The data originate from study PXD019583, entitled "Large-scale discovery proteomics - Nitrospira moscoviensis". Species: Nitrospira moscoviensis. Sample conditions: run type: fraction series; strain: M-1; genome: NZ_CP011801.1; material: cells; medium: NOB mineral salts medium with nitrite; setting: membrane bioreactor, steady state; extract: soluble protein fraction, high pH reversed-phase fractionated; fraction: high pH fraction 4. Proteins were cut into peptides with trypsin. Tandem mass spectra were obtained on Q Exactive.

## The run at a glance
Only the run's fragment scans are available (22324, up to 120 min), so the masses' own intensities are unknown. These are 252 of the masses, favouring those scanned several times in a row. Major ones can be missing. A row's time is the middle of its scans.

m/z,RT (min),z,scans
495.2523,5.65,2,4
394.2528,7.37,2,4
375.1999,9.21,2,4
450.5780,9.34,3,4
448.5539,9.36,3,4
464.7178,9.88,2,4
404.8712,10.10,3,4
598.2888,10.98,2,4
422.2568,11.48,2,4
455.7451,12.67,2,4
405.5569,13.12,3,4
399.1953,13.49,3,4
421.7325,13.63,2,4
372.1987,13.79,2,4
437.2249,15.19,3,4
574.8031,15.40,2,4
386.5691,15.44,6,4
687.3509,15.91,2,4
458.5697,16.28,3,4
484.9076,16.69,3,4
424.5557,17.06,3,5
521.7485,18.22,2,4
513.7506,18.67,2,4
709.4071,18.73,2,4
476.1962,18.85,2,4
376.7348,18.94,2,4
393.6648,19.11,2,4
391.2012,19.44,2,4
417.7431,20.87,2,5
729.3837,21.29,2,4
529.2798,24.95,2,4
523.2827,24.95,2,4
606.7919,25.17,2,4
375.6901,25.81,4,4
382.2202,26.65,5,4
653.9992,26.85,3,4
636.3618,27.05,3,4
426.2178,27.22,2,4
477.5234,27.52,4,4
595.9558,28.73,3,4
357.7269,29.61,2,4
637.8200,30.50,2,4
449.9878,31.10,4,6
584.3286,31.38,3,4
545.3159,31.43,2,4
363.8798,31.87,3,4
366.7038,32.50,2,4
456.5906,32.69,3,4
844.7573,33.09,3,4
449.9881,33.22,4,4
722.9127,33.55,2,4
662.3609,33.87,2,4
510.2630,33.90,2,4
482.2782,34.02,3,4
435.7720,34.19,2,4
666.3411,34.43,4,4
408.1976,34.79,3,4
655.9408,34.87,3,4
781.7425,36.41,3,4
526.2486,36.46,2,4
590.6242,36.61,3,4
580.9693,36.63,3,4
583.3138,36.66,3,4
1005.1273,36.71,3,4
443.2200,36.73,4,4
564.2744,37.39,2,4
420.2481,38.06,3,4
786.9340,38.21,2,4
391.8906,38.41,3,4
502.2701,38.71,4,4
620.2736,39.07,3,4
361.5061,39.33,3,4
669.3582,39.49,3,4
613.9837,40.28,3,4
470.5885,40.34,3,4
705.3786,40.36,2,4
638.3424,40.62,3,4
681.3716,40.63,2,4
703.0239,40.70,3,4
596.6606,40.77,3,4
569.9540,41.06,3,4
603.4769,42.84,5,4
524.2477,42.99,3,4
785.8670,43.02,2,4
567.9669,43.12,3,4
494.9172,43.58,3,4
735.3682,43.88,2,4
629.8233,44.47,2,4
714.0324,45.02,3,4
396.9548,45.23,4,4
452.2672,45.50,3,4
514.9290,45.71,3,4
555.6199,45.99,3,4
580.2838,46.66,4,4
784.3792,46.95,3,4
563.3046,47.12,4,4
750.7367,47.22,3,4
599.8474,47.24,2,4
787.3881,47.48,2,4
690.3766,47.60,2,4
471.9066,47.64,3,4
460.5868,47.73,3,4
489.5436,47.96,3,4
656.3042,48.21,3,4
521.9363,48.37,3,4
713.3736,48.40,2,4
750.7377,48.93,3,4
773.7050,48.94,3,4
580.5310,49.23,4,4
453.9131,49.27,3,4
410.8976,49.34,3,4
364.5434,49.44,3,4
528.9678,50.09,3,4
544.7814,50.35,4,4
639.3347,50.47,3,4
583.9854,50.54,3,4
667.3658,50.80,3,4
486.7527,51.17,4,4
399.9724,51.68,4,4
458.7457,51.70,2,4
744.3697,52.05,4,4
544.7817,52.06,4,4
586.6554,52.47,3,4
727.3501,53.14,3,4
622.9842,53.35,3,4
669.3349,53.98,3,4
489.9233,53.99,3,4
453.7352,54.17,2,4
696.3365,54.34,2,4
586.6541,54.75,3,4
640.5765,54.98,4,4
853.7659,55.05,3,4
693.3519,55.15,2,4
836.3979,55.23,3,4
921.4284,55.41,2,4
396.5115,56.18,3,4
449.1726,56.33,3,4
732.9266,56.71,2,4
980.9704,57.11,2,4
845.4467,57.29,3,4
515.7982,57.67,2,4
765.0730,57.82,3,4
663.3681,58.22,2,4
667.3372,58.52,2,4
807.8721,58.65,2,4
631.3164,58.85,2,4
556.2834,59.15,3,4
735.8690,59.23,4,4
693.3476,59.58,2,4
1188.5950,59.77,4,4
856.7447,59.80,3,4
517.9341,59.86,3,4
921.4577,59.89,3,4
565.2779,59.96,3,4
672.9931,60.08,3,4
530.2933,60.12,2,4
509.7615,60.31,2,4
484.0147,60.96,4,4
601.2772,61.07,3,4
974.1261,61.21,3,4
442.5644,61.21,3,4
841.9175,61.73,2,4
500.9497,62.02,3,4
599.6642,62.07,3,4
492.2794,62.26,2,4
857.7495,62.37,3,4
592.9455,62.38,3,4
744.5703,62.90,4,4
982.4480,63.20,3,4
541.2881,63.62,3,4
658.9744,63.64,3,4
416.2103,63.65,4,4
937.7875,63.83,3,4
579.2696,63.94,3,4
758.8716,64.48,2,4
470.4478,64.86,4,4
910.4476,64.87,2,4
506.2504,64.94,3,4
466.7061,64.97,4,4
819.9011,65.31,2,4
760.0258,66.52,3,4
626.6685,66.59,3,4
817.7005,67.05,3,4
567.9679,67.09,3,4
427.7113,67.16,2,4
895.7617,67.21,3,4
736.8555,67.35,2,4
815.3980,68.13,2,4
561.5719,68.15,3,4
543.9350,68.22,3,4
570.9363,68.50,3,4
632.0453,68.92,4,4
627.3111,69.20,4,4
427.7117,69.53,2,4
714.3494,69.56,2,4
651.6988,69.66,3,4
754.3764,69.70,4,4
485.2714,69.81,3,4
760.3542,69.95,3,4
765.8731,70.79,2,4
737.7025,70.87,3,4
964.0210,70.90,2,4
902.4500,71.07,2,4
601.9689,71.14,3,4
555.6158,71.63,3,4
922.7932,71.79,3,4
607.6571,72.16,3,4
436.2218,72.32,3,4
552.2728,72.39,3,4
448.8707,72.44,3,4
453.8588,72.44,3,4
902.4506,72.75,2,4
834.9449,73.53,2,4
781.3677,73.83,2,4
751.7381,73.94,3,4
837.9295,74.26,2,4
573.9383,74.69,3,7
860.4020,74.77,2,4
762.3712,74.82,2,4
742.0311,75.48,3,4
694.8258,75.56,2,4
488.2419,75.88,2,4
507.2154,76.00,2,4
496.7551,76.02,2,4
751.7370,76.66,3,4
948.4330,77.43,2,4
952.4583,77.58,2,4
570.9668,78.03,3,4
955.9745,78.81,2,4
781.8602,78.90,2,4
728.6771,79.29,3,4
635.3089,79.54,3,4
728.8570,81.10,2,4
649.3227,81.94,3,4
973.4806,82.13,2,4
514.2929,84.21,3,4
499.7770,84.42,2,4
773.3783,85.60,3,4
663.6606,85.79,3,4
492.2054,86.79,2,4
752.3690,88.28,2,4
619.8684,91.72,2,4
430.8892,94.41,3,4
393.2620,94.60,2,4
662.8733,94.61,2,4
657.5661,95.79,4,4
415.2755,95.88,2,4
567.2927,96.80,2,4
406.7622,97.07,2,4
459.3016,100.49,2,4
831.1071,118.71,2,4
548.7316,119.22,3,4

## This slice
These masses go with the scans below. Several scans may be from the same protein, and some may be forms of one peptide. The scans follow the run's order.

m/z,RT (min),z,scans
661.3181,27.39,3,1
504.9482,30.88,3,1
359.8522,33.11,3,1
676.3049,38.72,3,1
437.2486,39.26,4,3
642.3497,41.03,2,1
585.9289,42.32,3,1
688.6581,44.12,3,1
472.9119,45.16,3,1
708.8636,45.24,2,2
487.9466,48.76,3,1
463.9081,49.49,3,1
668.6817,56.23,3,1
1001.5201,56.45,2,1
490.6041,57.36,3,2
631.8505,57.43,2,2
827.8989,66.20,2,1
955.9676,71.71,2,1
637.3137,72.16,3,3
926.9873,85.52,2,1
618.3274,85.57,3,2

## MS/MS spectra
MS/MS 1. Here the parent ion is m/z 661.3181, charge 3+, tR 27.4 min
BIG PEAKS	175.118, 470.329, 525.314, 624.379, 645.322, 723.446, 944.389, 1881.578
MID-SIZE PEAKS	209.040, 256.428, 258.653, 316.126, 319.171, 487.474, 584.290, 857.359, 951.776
ID: TRPAVVVSNNSC[Carbamidomethyl]NTYGSR
P(correct): 90%
Source protein: mRNA interferase (NITMOv2_3294, A0A0K2GGD1)
Labelled peaks:
- y1, 175.118
- int. SNN, 316.126
- y3, 319.171
- b5, 525.314
- b6, 624.379
- b7, 723.446
- y7, 857.359
- y8, 944.389

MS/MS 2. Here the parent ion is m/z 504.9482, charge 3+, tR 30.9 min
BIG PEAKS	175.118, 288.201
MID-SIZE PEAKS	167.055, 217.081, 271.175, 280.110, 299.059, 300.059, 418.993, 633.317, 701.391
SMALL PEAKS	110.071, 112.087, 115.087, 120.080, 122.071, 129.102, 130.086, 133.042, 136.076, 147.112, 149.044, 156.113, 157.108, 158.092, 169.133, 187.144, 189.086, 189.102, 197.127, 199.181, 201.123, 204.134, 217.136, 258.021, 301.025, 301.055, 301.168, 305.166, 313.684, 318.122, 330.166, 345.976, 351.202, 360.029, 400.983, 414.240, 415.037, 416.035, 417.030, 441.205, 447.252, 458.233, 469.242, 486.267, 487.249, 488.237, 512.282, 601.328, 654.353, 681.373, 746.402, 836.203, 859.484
ID: TKNNPVLIGESGVGK
P(correct): 90%
Source protein: Negative regulator of genetic competence ClpC/MecB (clpC, A0A0K2GD33)
Labelled peaks:
- y1-H2O, 129.102
- y1-NH3, 130.086
- y1, 147.112
- y2, 204.134
- b4-NH3, 441.205
- y5, 447.252
- b4, 458.233
- y7, 633.317
- b6, 654.353
- y8, 746.402
- y9, 859.484

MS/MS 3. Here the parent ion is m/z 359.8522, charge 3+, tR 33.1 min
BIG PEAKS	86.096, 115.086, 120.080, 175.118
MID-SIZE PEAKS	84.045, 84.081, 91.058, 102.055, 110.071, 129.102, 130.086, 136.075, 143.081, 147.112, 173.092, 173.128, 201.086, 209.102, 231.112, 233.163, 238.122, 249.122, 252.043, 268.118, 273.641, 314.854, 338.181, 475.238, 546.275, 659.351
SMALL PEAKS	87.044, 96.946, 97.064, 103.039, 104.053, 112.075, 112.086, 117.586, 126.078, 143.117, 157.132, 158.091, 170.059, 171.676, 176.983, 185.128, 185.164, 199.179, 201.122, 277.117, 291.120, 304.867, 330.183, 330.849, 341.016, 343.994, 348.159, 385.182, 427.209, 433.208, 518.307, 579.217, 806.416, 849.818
ID: AAEFLAHYR
P(correct): 99%
Source protein: Glycoside hydrolase 15-related protein (NITMOv2_4215, A0A0K2GIA9)
Labelled peaks:
- immonium E-H2O, 84.045
- immonium L/I, 86.096
- immonium E, 102.055
- immonium H, 110.071
- immonium R-NH3, 112.086
- a2, 115.086
- immonium F, 120.080
- immonium Y, 136.075
- b2, 143.081
- int. LA-CO, 157.132
- y1-NH3, 158.091
- int. AE-CO, 173.092
- y1, 175.118
- int. LA, 185.128
- int. AE, 201.086
- int. AH, 209.102
- y3 2+, 238.122
- int. EF-CO, 249.122
- y4 2+, 273.641
- int. EF, 277.117
- y5 2+, 330.183
- y2, 338.181
- y3, 475.238
- y4, 546.275
- y5, 659.351
- y6, 806.416

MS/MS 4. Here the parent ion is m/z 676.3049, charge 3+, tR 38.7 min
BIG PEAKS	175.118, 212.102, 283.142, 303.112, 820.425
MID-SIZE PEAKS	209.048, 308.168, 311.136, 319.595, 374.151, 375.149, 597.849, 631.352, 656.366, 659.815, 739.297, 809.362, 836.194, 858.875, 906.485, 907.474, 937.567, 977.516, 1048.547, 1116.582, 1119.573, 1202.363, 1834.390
ID: YFVC[Carbamidomethyl]NAGEHEPGTFKDR
P(correct): 90%
Source protein: NADH-quinone oxidoreductase, subunit F (nuoF, A0A0K2GHL7)
Labelled peaks:
- y1, 175.118
- a2, 283.142
- b2, 311.136
- y7, 820.425

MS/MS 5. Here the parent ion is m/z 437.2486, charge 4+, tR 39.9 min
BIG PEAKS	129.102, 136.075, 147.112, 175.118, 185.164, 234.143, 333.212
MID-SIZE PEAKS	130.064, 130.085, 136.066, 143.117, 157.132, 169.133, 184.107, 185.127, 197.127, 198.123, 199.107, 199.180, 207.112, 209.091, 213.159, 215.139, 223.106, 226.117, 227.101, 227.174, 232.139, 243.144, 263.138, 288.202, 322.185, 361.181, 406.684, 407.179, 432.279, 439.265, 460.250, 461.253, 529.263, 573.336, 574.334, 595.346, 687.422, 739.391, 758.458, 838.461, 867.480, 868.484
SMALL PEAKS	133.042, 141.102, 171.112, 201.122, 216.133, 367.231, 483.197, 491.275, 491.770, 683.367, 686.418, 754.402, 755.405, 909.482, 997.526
ID: NKPVIGKEDVAYVVSK
P(correct): 99%
Source protein: Negative regulator of genetic competence ClpC/MecB (clpC, A0A0K2GD33)
Labelled peaks:
- y1-H2O, 129.102
- y1-NH3, 130.085
- immonium Y, 136.075
- y1, 147.112
- y2-H2O, 216.133
- b2-NH3, 226.117
- y2, 234.143
- b2, 243.144
- b3-H2O, 322.185
- y3, 333.212
- int. PVIG, 367.231
- y4, 432.279
- b4, 439.265
- b9 2+, 491.275
- y5, 595.346
Likely interfering peptide: IAILVEGR (2+), giving y1 175.118, b2 185.127, y2 232.139, y3 361.181, y4 460.250, y5 573.336, y6 686.418

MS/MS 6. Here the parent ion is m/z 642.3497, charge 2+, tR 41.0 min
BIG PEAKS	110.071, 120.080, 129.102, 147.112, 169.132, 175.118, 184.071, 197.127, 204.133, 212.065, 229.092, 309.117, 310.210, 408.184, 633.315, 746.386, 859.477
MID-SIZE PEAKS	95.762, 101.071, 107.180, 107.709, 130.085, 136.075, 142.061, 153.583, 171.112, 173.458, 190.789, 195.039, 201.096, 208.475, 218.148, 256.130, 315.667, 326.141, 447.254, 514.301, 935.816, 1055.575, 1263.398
Against scan 2, the neutral mass is about 229.14 Da lighter. Recurring here: scan 2's y1, y2, y5, y7, y8 and y9. Shifted by that mass: scan 2's b4 to 229.092 (b2 here).
ID: NNPVLIGESGVGK
P(correct): 99%
Source protein: Negative regulator of genetic competence ClpC/MecB (clpC, A0A0K2GD33)
Labelled peaks:
- y1-H2O, 129.102
- y1-NH3, 130.085
- y1, 147.112
- a2, 201.096
- y2, 204.133
- b2-NH3, 212.065
- b2, 229.092
- b3-NH3, 309.117
- int. PVL, 310.210
- b3, 326.141
- b4-NH3, 408.184
- y5, 447.254
- y7, 633.315
- y8, 746.386
- y9, 859.477

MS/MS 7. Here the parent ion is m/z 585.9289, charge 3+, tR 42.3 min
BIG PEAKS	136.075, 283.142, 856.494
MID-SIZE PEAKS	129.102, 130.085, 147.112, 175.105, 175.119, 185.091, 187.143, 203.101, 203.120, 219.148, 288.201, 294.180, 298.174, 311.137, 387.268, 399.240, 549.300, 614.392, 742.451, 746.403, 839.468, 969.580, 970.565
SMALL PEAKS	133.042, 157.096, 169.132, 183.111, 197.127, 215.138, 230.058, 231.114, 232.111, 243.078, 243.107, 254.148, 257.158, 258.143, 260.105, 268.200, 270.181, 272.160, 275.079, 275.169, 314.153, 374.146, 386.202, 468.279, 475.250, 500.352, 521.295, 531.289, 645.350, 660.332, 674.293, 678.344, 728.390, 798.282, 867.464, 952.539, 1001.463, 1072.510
ID: YFVC[Carbamidomethyl]NAGEHEPGTFK
P(correct): 99%
Source protein: NADH-quinone oxidoreductase, subunit F (nuoF, A0A0K2GHL7)
Labelled peaks:
- y1-H2O, 129.102
- y1-NH3, 130.085
- immonium C(cam), 133.042
- immonium Y, 136.075
- y1, 147.112
- int. NAG, 243.107
- a2, 283.142
- y2, 294.180
- b2, 311.137
- int. VC[Carbamidomethyl]N, 374.146
- y5-H2O, 531.289
- y5, 549.300
- y6-H2O, 660.332
- y6, 678.344
- y9, 1001.463
- y10, 1072.510
Likely interfering peptide: TTINQNLVIR (2+), giving y1 175.119, b2 203.101, y2 288.201, y3 387.268, y4 500.352, y5 614.392, y6 742.451, y7 856.494, y8 969.580

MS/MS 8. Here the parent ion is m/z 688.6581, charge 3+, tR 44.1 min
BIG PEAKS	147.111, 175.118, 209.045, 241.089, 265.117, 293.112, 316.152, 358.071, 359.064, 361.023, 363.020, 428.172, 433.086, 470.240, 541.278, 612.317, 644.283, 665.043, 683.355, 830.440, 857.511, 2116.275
ID: YEVTNHQYAQFAAATGHR
P(correct): 90%
Source protein: Sulfatase-modifying factor enzyme-like domain-containing protein (NITMOv2_3646, A0A0K2GGF1)
Labelled peaks:
- y1, 175.118
- a2, 265.117
- b2, 293.112
- y4, 470.240
- y5, 541.278
- y6, 612.317
- y7, 683.355

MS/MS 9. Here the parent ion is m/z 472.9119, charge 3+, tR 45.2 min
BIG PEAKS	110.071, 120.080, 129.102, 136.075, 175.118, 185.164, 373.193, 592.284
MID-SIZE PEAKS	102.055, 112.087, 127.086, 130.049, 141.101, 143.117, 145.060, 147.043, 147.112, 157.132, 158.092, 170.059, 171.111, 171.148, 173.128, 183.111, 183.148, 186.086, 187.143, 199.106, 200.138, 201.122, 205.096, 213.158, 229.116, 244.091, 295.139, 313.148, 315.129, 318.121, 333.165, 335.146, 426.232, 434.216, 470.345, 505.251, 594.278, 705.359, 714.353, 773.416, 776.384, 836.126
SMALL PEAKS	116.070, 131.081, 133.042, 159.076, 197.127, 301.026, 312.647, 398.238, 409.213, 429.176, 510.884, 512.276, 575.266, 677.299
ID: VIGQNEAISAVC[Carbamidomethyl]R
P(correct): 99%
Source protein: Negative regulator of genetic competence ClpC/MecB (clpC, A0A0K2GD33)
Labelled peaks:
- immonium E, 102.055
- immonium R-NH3, 112.087
- immonium C(cam), 133.042
- y1-NH3, 158.092
- y1, 175.118
- a2, 185.164
- b2, 213.158
- int. NEA, 315.129
- y2-NH3, 318.121
- y2, 335.146
- b4, 398.238
- y3, 434.216
- y4, 505.251
- b5, 512.276
- y5-NH3, 575.266
- y5, 592.284
- y11-NH3 2+, 594.278
- y6, 705.359

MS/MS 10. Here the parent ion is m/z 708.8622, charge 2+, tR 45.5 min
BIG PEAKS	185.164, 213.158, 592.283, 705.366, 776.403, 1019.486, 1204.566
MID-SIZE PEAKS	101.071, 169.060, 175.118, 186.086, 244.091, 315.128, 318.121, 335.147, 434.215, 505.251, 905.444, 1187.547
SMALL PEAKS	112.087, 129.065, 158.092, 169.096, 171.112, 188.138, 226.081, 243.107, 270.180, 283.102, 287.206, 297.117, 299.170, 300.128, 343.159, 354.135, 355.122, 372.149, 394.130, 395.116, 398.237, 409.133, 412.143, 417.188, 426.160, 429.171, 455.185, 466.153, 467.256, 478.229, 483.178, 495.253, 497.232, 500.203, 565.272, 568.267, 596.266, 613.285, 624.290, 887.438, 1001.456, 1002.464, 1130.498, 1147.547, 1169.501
Same neutral mass as scan 9, in a different charge state and at about the same time. Recurring here: that scan's b2, b4, y1, y2, y3, y4, y5 and y6.
ID: VIGQNEAISAVC[Carbamidomethyl]R
P(correct): 99%
Source protein: Negative regulator of genetic competence ClpC/MecB (clpC, A0A0K2GD33)
Labelled peaks:
- immonium Q, 101.071
- immonium R-NH3, 112.087
- y1-NH3, 158.092
- int. IG, 171.112
- y1, 175.118
- a2, 185.164
- int. GQ, 186.086
- b2, 213.158
- int. NE-H2O, 226.081
- int. QN, 243.107
- int. NE, 244.091
- b3, 270.180
- int. NEA-H2O, 297.117
- int. IGQ, 299.170
- int. GQN, 300.128
- int. NEA, 315.128
- y2-NH3, 318.121
- y2, 335.147
- int. QNE, 372.149
- b4, 398.237
- y3-NH3, 417.188
- int. GQNE, 429.171
- y3, 434.215
- b5-NH3, 495.253
- y4, 505.251
- y10-H2O 2+, 565.272
- y5, 592.283
- b6-NH3, 624.290
- y6, 705.366
- y7, 776.403
- y8-H2O, 887.438
- y8, 905.444
- y9-NH3, 1002.464
- y9, 1019.486
- y10, 1147.547
- y11-NH3, 1187.547
- y11, 1204.566

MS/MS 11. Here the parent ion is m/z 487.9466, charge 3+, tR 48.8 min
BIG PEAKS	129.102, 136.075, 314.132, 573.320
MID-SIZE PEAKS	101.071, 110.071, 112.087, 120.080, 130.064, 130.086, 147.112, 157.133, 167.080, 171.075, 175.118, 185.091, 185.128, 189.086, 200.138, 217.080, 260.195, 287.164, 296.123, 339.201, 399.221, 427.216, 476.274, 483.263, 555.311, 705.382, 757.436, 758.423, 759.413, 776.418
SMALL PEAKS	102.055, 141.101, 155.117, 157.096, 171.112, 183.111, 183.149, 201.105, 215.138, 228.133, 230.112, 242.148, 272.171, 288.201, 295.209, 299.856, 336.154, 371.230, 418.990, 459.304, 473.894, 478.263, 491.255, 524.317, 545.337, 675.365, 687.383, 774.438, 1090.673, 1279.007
ID: AKLQTYALPSELK
P(correct): 99%
Source protein: Negative regulator of genetic competence ClpC/MecB (clpC, A0A0K2GD33)
Labelled peaks:
- immonium Q, 101.071
- immonium E, 102.055
- y1-H2O, 129.102
- y1-NH3, 130.086
- immonium Y, 136.075
- y1, 147.112
- int. PS-CO, 157.096
- int. AL-CO, 157.133
- int. PS-H2O, 167.080
- b2-NH3, 183.111
- int. PS, 185.091
- int. AL, 185.128
- int. SE-CO, 189.086
- b2, 200.138
- int. SE, 217.080
- int. QT, 230.112
- int. LQ, 242.148
- y2, 260.195
- y5 2+, 287.164
- b3-H2O, 295.209
- int. PSE-H2O, 296.123
- int. PSE, 314.132
- int. TYA, 336.154
- y3-H2O, 371.230
- int. LPSE, 427.216
- y4, 476.274
- b5-H2O, 524.317
- y5-H2O, 555.311
- y5, 573.320
- b6-H2O, 687.383
- b6, 705.382
- y7, 757.436
- b7-H2O, 758.423
- b7, 776.418

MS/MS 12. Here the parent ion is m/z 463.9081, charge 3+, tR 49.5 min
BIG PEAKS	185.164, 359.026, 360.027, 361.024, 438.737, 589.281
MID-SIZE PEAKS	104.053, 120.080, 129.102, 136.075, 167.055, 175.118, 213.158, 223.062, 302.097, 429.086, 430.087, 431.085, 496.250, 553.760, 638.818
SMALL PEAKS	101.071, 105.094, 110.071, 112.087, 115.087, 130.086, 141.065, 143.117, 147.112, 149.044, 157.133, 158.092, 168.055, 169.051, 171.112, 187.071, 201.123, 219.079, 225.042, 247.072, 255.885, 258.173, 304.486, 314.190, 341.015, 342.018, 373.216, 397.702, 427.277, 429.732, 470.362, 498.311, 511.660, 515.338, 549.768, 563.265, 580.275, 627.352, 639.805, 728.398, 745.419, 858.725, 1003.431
ID: LVADDMTEALRR
P(correct): 99%
Source protein: Glycoside hydrolase 15-related protein (NITMOv2_4215, A0A0K2GIA9)
Labelled peaks:
- immonium M, 104.053
- immonium R-NH3, 112.087
- y1-NH3, 158.092
- y1, 175.118
- a2, 185.164
- b2, 213.158
- y4 2+, 258.173
- int. ADD, 302.097
- y2-NH3, 314.190
- y6 2+, 373.216
- y3-NH3, 427.277
- y7-H2O 2+, 429.732
- y7 2+, 438.737
- y8 2+, 496.250
- y4-NH3, 498.311
- y4, 515.338
- y9 2+, 553.760
- y10-H2O 2+, 580.275
- y10 2+, 589.281
- y5-NH3, 627.352
- y11 2+, 638.818
- y6-NH3, 728.398

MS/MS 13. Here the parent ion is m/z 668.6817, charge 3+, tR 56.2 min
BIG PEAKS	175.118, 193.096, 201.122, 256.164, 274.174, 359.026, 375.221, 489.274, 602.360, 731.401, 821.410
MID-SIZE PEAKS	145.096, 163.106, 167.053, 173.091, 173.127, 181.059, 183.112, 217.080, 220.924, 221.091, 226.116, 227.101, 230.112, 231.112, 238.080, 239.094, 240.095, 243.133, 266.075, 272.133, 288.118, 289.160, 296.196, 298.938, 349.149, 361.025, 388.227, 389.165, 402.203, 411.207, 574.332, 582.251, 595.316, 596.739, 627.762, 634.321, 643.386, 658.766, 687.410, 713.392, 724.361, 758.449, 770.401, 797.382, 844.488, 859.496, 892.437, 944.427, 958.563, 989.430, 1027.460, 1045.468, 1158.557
ID: ATDTPQKTDSLIELTVNR picked at isotope +2
P(correct): 99%
Source protein: BFN domain-containing protein (NITMOv2_1763, A0A0K2GB60)
Labelled peaks:
- a2, 145.096
- b2, 173.091
- y1, 175.118
- y2-NH3, 272.133
- b3, 288.118
- y2, 289.160
- y3, 388.227
- b4, 389.165
- y4, 489.274
- y5, 602.360
- y6-H2O, 713.392
- b7-H2O, 724.361
- y6, 731.401
- y7, 844.488
- b10-H2O, 1027.460
- b10, 1045.468
- b11, 1158.557

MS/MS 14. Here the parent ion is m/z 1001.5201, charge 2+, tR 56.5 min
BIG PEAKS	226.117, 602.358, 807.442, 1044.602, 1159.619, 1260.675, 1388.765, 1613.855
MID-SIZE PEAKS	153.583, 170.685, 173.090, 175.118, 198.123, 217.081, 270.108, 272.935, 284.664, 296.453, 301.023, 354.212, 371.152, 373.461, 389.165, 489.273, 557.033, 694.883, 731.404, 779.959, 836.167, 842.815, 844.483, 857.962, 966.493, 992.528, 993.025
ID: ATDTPQKTDSLIELTVNR
P(correct): 99%
Source protein: BFN domain-containing protein (NITMOv2_1763, A0A0K2GB60)
Labelled peaks:
- b2, 173.090
- y1, 175.118
- int. PQ-CO, 198.123
- int. TD, 217.081
- int. PQ, 226.117
- b3-H2O, 270.108
- int. PQK, 354.212
- b4-H2O, 371.152
- b4, 389.165
- y4, 489.273
- y5, 602.358
- y12 2+, 694.883
- y6, 731.404
- y14 2+, 807.442
- y7, 844.483
- y15 2+, 857.962
- parent-H2O 2+, 992.528
- y9, 1044.602
- y10, 1159.619
- y11, 1260.675
- y12, 1388.765
- y14, 1613.855

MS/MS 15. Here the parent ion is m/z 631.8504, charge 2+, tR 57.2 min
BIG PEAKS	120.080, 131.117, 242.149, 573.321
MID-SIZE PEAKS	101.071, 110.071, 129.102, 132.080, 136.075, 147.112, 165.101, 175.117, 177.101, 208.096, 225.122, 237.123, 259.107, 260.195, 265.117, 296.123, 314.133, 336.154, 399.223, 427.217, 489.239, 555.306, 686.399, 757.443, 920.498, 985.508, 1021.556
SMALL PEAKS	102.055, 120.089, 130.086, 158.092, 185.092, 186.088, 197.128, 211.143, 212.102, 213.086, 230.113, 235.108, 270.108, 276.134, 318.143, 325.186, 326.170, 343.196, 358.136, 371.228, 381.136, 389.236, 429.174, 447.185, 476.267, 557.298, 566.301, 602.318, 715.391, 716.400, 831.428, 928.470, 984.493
Against scan 11, the neutral mass is about 199.13 Da lighter. Recurring here: scan 11's y1, y2, y4, y5 and y7.
ID: LQTYALPSELK
P(correct): 99%
Source protein: Negative regulator of genetic competence ClpC/MecB (clpC, A0A0K2GD33)
Labelled peaks:
- immonium Q, 101.071
- immonium E, 102.055
- y1-H2O, 129.102
- y1-NH3, 130.086
- immonium Y, 136.075
- y1, 147.112
- int. PS, 185.092
- int. LP, 211.143
- int. QT-H2O, 212.102
- b2-NH3, 225.122
- int. QT, 230.113
- int. YA, 235.108
- int. TY-CO, 237.123
- b2, 242.149
- y2, 260.195
- int. TY, 265.117
- int. PSE-H2O, 296.123
- int. PSE, 314.133
- int. TYA-H2O, 318.143
- b3-H2O, 325.186
- b3-NH3, 326.170
- int. TYA, 336.154
- b3, 343.196
- y3-H2O, 371.228
- y3, 389.236
- int. LPSE, 427.217
- y4, 476.267
- b4-NH3, 489.239
- y5-H2O, 555.306
- y10-H2O 2+, 566.301
- y5, 573.321
- y6, 686.399
- y7, 757.443
- y8, 920.498
- b9-H2O, 985.508
- y9, 1021.556

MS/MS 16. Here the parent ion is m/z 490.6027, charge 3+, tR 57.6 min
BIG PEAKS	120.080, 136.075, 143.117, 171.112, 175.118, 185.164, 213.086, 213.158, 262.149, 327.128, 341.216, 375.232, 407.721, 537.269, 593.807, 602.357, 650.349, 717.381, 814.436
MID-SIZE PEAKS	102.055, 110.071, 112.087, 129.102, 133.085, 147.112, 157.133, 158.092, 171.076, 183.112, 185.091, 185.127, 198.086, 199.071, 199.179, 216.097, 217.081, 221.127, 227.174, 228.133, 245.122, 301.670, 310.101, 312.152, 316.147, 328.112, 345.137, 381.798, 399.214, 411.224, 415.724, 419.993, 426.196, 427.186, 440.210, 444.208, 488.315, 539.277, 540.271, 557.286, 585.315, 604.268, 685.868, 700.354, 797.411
ID: IVQSEVPDNLLSR
P(correct): 99%
Source protein: Negative regulator of genetic competence ClpC/MecB (clpC, A0A0K2GD33)
Labelled peaks:
- immonium E, 102.055
- immonium R-NH3, 112.087
- y1-NH3, 158.092
- y1, 175.118
- int. PD-CO, 185.091
- a2, 185.164
- int. QS-H2O, 198.086
- int. SE-H2O, 199.071
- int. LL-CO, 199.179
- int. PD, 213.086
- b2, 213.158
- int. QS, 216.097
- int. SE, 217.081
- int. LL, 227.174
- int. VQ, 228.133
- y2-NH3, 245.122
- y2, 262.149
- int. VPD, 312.152
- int. SEV, 316.147
- int. PDN, 327.128
- b3, 341.216
- int. QSE, 345.137
- y3, 375.232
- y7 2+, 407.721
- b4-NH3, 411.224
- int. VPDN, 426.196
- int. PDNL, 440.210
- int. VQSE, 444.208
- y4, 488.315
- b5-H2O, 539.277
- b5, 557.286
- y5, 602.357
- y6-NH3, 700.354
- y6, 717.381
- y7-NH3, 797.411
- y7, 814.436

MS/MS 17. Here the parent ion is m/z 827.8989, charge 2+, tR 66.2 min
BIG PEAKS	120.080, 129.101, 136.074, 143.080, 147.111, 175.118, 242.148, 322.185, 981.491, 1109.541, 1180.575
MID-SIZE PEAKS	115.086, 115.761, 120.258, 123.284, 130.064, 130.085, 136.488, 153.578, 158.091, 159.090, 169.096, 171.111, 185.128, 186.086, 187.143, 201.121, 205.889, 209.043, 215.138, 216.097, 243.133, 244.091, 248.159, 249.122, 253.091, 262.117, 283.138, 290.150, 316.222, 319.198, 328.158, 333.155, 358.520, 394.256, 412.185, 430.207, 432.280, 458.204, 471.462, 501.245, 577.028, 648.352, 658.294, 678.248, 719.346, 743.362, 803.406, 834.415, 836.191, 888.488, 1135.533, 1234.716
ID: AAANFAGAFGETDLATK
P(correct): 99%
Source protein: Glycoside hydrolase 15-related protein (NITMOv2_4215, A0A0K2GIA9)
Labelled peaks:
- a2, 115.086
- immonium F, 120.080
- y1-H2O, 129.101
- y1-NH3, 130.085
- b2, 143.080
- y1, 147.111
- y2, 248.159
- y3, 319.198
- b4, 328.158
- int. ANF, 333.155
- y4, 432.280
- b5-NH3, 458.204
- y6, 648.352
- y8, 834.415
- y9, 981.491
- y11, 1109.541
- y12, 1180.575

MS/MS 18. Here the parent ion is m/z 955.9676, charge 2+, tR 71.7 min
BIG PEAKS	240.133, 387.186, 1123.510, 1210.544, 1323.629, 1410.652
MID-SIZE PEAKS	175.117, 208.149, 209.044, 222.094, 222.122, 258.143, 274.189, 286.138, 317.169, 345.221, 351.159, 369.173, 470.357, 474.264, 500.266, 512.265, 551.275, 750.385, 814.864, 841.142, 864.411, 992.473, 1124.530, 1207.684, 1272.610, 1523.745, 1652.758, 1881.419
ID: EKELSISMQNFEEAVR picked at isotope +1
P(correct): 99%
Source protein: Negative regulator of genetic competence ClpC/MecB (clpC, A0A0K2GD33)
Labelled peaks:
- y1, 175.117
- b2-H2O, 240.133
- b2, 258.143
- y2, 274.189
- y3, 345.221
- b3-H2O, 369.173
- b3, 387.186
- y4, 474.264
- b4, 500.266
- y7, 864.411
- y8, 992.473
- y9, 1123.510
- y10, 1210.544
- y11, 1323.629
- y12, 1410.652
- y13, 1523.745

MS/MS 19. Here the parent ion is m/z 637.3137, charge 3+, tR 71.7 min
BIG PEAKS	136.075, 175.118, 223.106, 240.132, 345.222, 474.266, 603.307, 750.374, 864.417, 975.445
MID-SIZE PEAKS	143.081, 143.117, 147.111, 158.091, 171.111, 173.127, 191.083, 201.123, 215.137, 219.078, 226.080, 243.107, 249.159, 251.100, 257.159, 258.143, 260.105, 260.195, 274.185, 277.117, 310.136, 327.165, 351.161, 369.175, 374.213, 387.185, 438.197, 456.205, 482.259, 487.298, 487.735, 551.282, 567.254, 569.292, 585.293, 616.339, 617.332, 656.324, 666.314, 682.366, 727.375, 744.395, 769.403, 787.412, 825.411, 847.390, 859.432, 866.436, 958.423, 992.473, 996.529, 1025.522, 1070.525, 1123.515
ID: EKELSISMQNFEEAVR
P(correct): 99%
Source protein: Negative regulator of genetic competence ClpC/MecB (clpC, A0A0K2GD33)
Labelled peaks:
- int. AV-CO, 143.117
- y1-NH3, 158.091
- int. AV, 171.111
- int. LS-CO, 173.127
- y1, 175.118
- int. SM-CO, 191.083
- int. LS, 201.123
- int. SM, 219.078
- b2-H2O, 240.132
- int. QN, 243.107
- y2-NH3, 257.159
- b2, 258.143
- int. MQ, 260.105
- y2, 274.185
- int. FE, 277.117
- y3, 345.222
- b3-H2O, 369.175
- b3, 387.185
- y4, 474.266
- b4-H2O, 482.259
- y8-H2O 2+, 487.735
- b5-H2O, 569.292
- y5-H2O, 585.293
- y5, 603.307
- y6, 750.374
- b7-H2O, 769.403
- b7, 787.412
- y7-NH3, 847.390
- y7, 864.417
- y8-NH3, 975.445
- y8, 992.473
- y9, 1123.515

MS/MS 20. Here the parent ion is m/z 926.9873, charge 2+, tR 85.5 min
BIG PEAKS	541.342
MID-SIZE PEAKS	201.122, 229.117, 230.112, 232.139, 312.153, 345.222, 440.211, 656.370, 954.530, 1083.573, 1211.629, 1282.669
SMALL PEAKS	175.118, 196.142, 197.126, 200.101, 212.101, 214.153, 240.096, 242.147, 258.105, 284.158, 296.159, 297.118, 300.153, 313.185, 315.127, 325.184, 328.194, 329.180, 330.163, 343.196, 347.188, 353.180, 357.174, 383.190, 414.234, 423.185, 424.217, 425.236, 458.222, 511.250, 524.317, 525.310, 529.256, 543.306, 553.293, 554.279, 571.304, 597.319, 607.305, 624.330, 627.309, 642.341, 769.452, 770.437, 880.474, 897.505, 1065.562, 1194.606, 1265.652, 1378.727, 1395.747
ID: DLTQLAQEGQLDPVIGR
P(correct): 99%
Source protein: Negative regulator of genetic competence ClpC/MecB (clpC, A0A0K2GD33)
Labelled peaks:
- y1, 175.118
- int. PV, 197.126
- int. AQ, 200.101
- a2, 201.122
- int. TQ-H2O, 212.101
- int. QL-CO, 214.153
- b2, 229.117
- int. TQ, 230.112
- y2, 232.139
- int. QE-H2O, 240.096
- int. QL, 242.147
- int. QE, 258.105
- int. QEG-H2O, 297.118
- b3-H2O, 312.153
- int. QLA, 313.185
- int. QEG, 315.127
- int. LTQ-H2O, 325.184
- y3-NH3, 328.194
- b3, 330.163
- int. LTQ, 343.196
- y3, 345.222
- int. QLD, 357.174
- int. TQLA, 414.234
- int. LDPV, 425.236
- b4-H2O, 440.211
- b4, 458.222
- y5-NH3, 524.317
- y5, 541.342
- a5, 543.306
- b5-H2O, 553.293
- b5-NH3, 554.279
- b5, 571.304
- y11-H2O 2+, 597.319
- b6-H2O, 624.330
- b6, 642.341
- y6, 656.370
- y7, 769.452
- y8-NH3, 880.474
- y8, 897.505
- y9, 954.530
- y10-H2O, 1065.562
- y10, 1083.573
- y11-NH3, 1194.606
- y11, 1211.629
- y12, 1282.669
- y13-NH3, 1378.727
- y13, 1395.747

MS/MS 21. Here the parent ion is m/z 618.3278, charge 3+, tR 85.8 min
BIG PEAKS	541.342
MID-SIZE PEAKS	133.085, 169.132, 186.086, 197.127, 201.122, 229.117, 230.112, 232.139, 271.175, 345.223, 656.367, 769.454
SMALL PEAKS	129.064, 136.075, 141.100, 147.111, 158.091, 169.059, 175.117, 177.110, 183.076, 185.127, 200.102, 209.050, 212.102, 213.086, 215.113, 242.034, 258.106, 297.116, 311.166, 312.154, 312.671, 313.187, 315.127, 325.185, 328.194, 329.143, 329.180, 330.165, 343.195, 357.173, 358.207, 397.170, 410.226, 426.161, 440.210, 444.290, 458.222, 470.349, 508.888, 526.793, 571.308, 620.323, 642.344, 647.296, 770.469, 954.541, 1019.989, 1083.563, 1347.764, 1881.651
The same neutral mass as scan 20, at another charge and at about the same time. The peaks in common include that scan's y1, y2, y3, y5, y6, y7, y9 and y10.
ID: DLTQLAQEGQLDPVIGR
P(correct): 99%
Source protein: Negative regulator of genetic competence ClpC/MecB (clpC, A0A0K2GD33)
Labelled peaks:
- y1-NH3, 158.091
- int. PV-CO, 169.132
- y1, 175.117
- int. LA, 185.127
- int. GQ, 186.086
- int. PV, 197.127
- int. AQ, 200.102
- a2, 201.122
- int. TQ-H2O, 212.102
- int. DP, 213.086
- y2-NH3, 215.113
- b2, 229.117
- int. TQ, 230.112
- y2, 232.139
- int. QE, 258.106
- y5 2+, 271.175
- int. QEG-H2O, 297.116
- b3-H2O, 312.154
- int. QLA, 313.187
- int. QEG, 315.127
- int. LTQ-H2O, 325.185
- y3-NH3, 328.194
- int. AQE, 329.143
- b3, 330.165
- int. LTQ, 343.195
- y3, 345.223
- int. QLD, 357.173
- b4-H2O, 440.210
- y4, 444.290
- b4, 458.222
- y5, 541.342
- b5, 571.308
- b6, 642.344
- y6, 656.367
- y7, 769.454
- y9, 954.541
- y10, 1083.563

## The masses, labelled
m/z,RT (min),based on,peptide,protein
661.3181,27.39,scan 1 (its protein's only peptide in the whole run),TRPAVVVSNNSC[Carbamidomethyl]NTYGSR,mRNA interferase (A0A0K2GGD1) (rests on one peptide)
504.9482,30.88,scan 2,TKNNPVLIGESGVGK,clpC
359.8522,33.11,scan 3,AAEFLAHYR,Glycoside hydrolase 15-related protein (A0A0K2GIA9)
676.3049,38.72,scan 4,YFVC[Carbamidomethyl]NAGEHEPGTFKDR,nuoF
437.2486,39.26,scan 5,NKPVIGKEDVAYVVSK,clpC
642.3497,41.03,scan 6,NNPVLIGESGVGK,clpC
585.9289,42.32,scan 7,YFVC[Carbamidomethyl]NAGEHEPGTFK,nuoF
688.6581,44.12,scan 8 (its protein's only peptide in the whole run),YEVTNHQYAQFAAATGHR,Sulfatase-modifying factor enzyme-like domain-containing protein (A0A0K2GGF1) (rests on one peptide)
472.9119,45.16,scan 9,VIGQNEAISAVC[Carbamidomethyl]R,clpC
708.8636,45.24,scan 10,VIGQNEAISAVC[Carbamidomethyl]R,clpC
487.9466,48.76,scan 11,AKLQTYALPSELK,clpC
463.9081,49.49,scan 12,LVADDMTEALRR,Glycoside hydrolase 15-related protein (A0A0K2GIA9)
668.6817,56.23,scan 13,ATDTPQKTDSLIELTVNR picked at isotope +2,BFN domain-containing protein (A0A0K2GB60)
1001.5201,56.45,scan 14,ATDTPQKTDSLIELTVNR,BFN domain-containing protein (A0A0K2GB60)
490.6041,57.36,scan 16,IVQSEVPDNLLSR,clpC
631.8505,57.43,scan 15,LQTYALPSELK,clpC
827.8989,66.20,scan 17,AAANFAGAFGETDLATK,Glycoside hydrolase 15-related protein (A0A0K2GIA9)
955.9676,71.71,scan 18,EKELSISMQNFEEAVR picked at isotope +1,clpC
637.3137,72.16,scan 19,EKELSISMQNFEEAVR,clpC
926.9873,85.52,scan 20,DLTQLAQEGQLDPVIGR,clpC
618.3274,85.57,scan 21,DLTQLAQEGQLDPVIGR,clpC

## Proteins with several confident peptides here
- Scans 2, 5, 6, 9, 10, 11, 15, 16, 18, 19, 20 and 21: 9 peptides of Negative regulator of genetic competence ClpC/MecB (clpC, A0A0K2GD33). These scans cover residues 166-182, 197-211, 222-234, 399-411, 423-438, 464-479 and 507-519 of its 808 residues.
- Scans 3, 12 and 17: 3 peptides of Glycoside hydrolase 15-related protein (NITMOv2_4215, A0A0K2GIA9). These scans cover residues 435-443, 477-493 and 496-507 of its 690 residues.
- Scans 4 and 7: 2 peptides of NADH-quinone oxidoreductase, subunit F (nuoF, A0A0K2GHL7). These scans cover residues 79-95 of its 430 residues.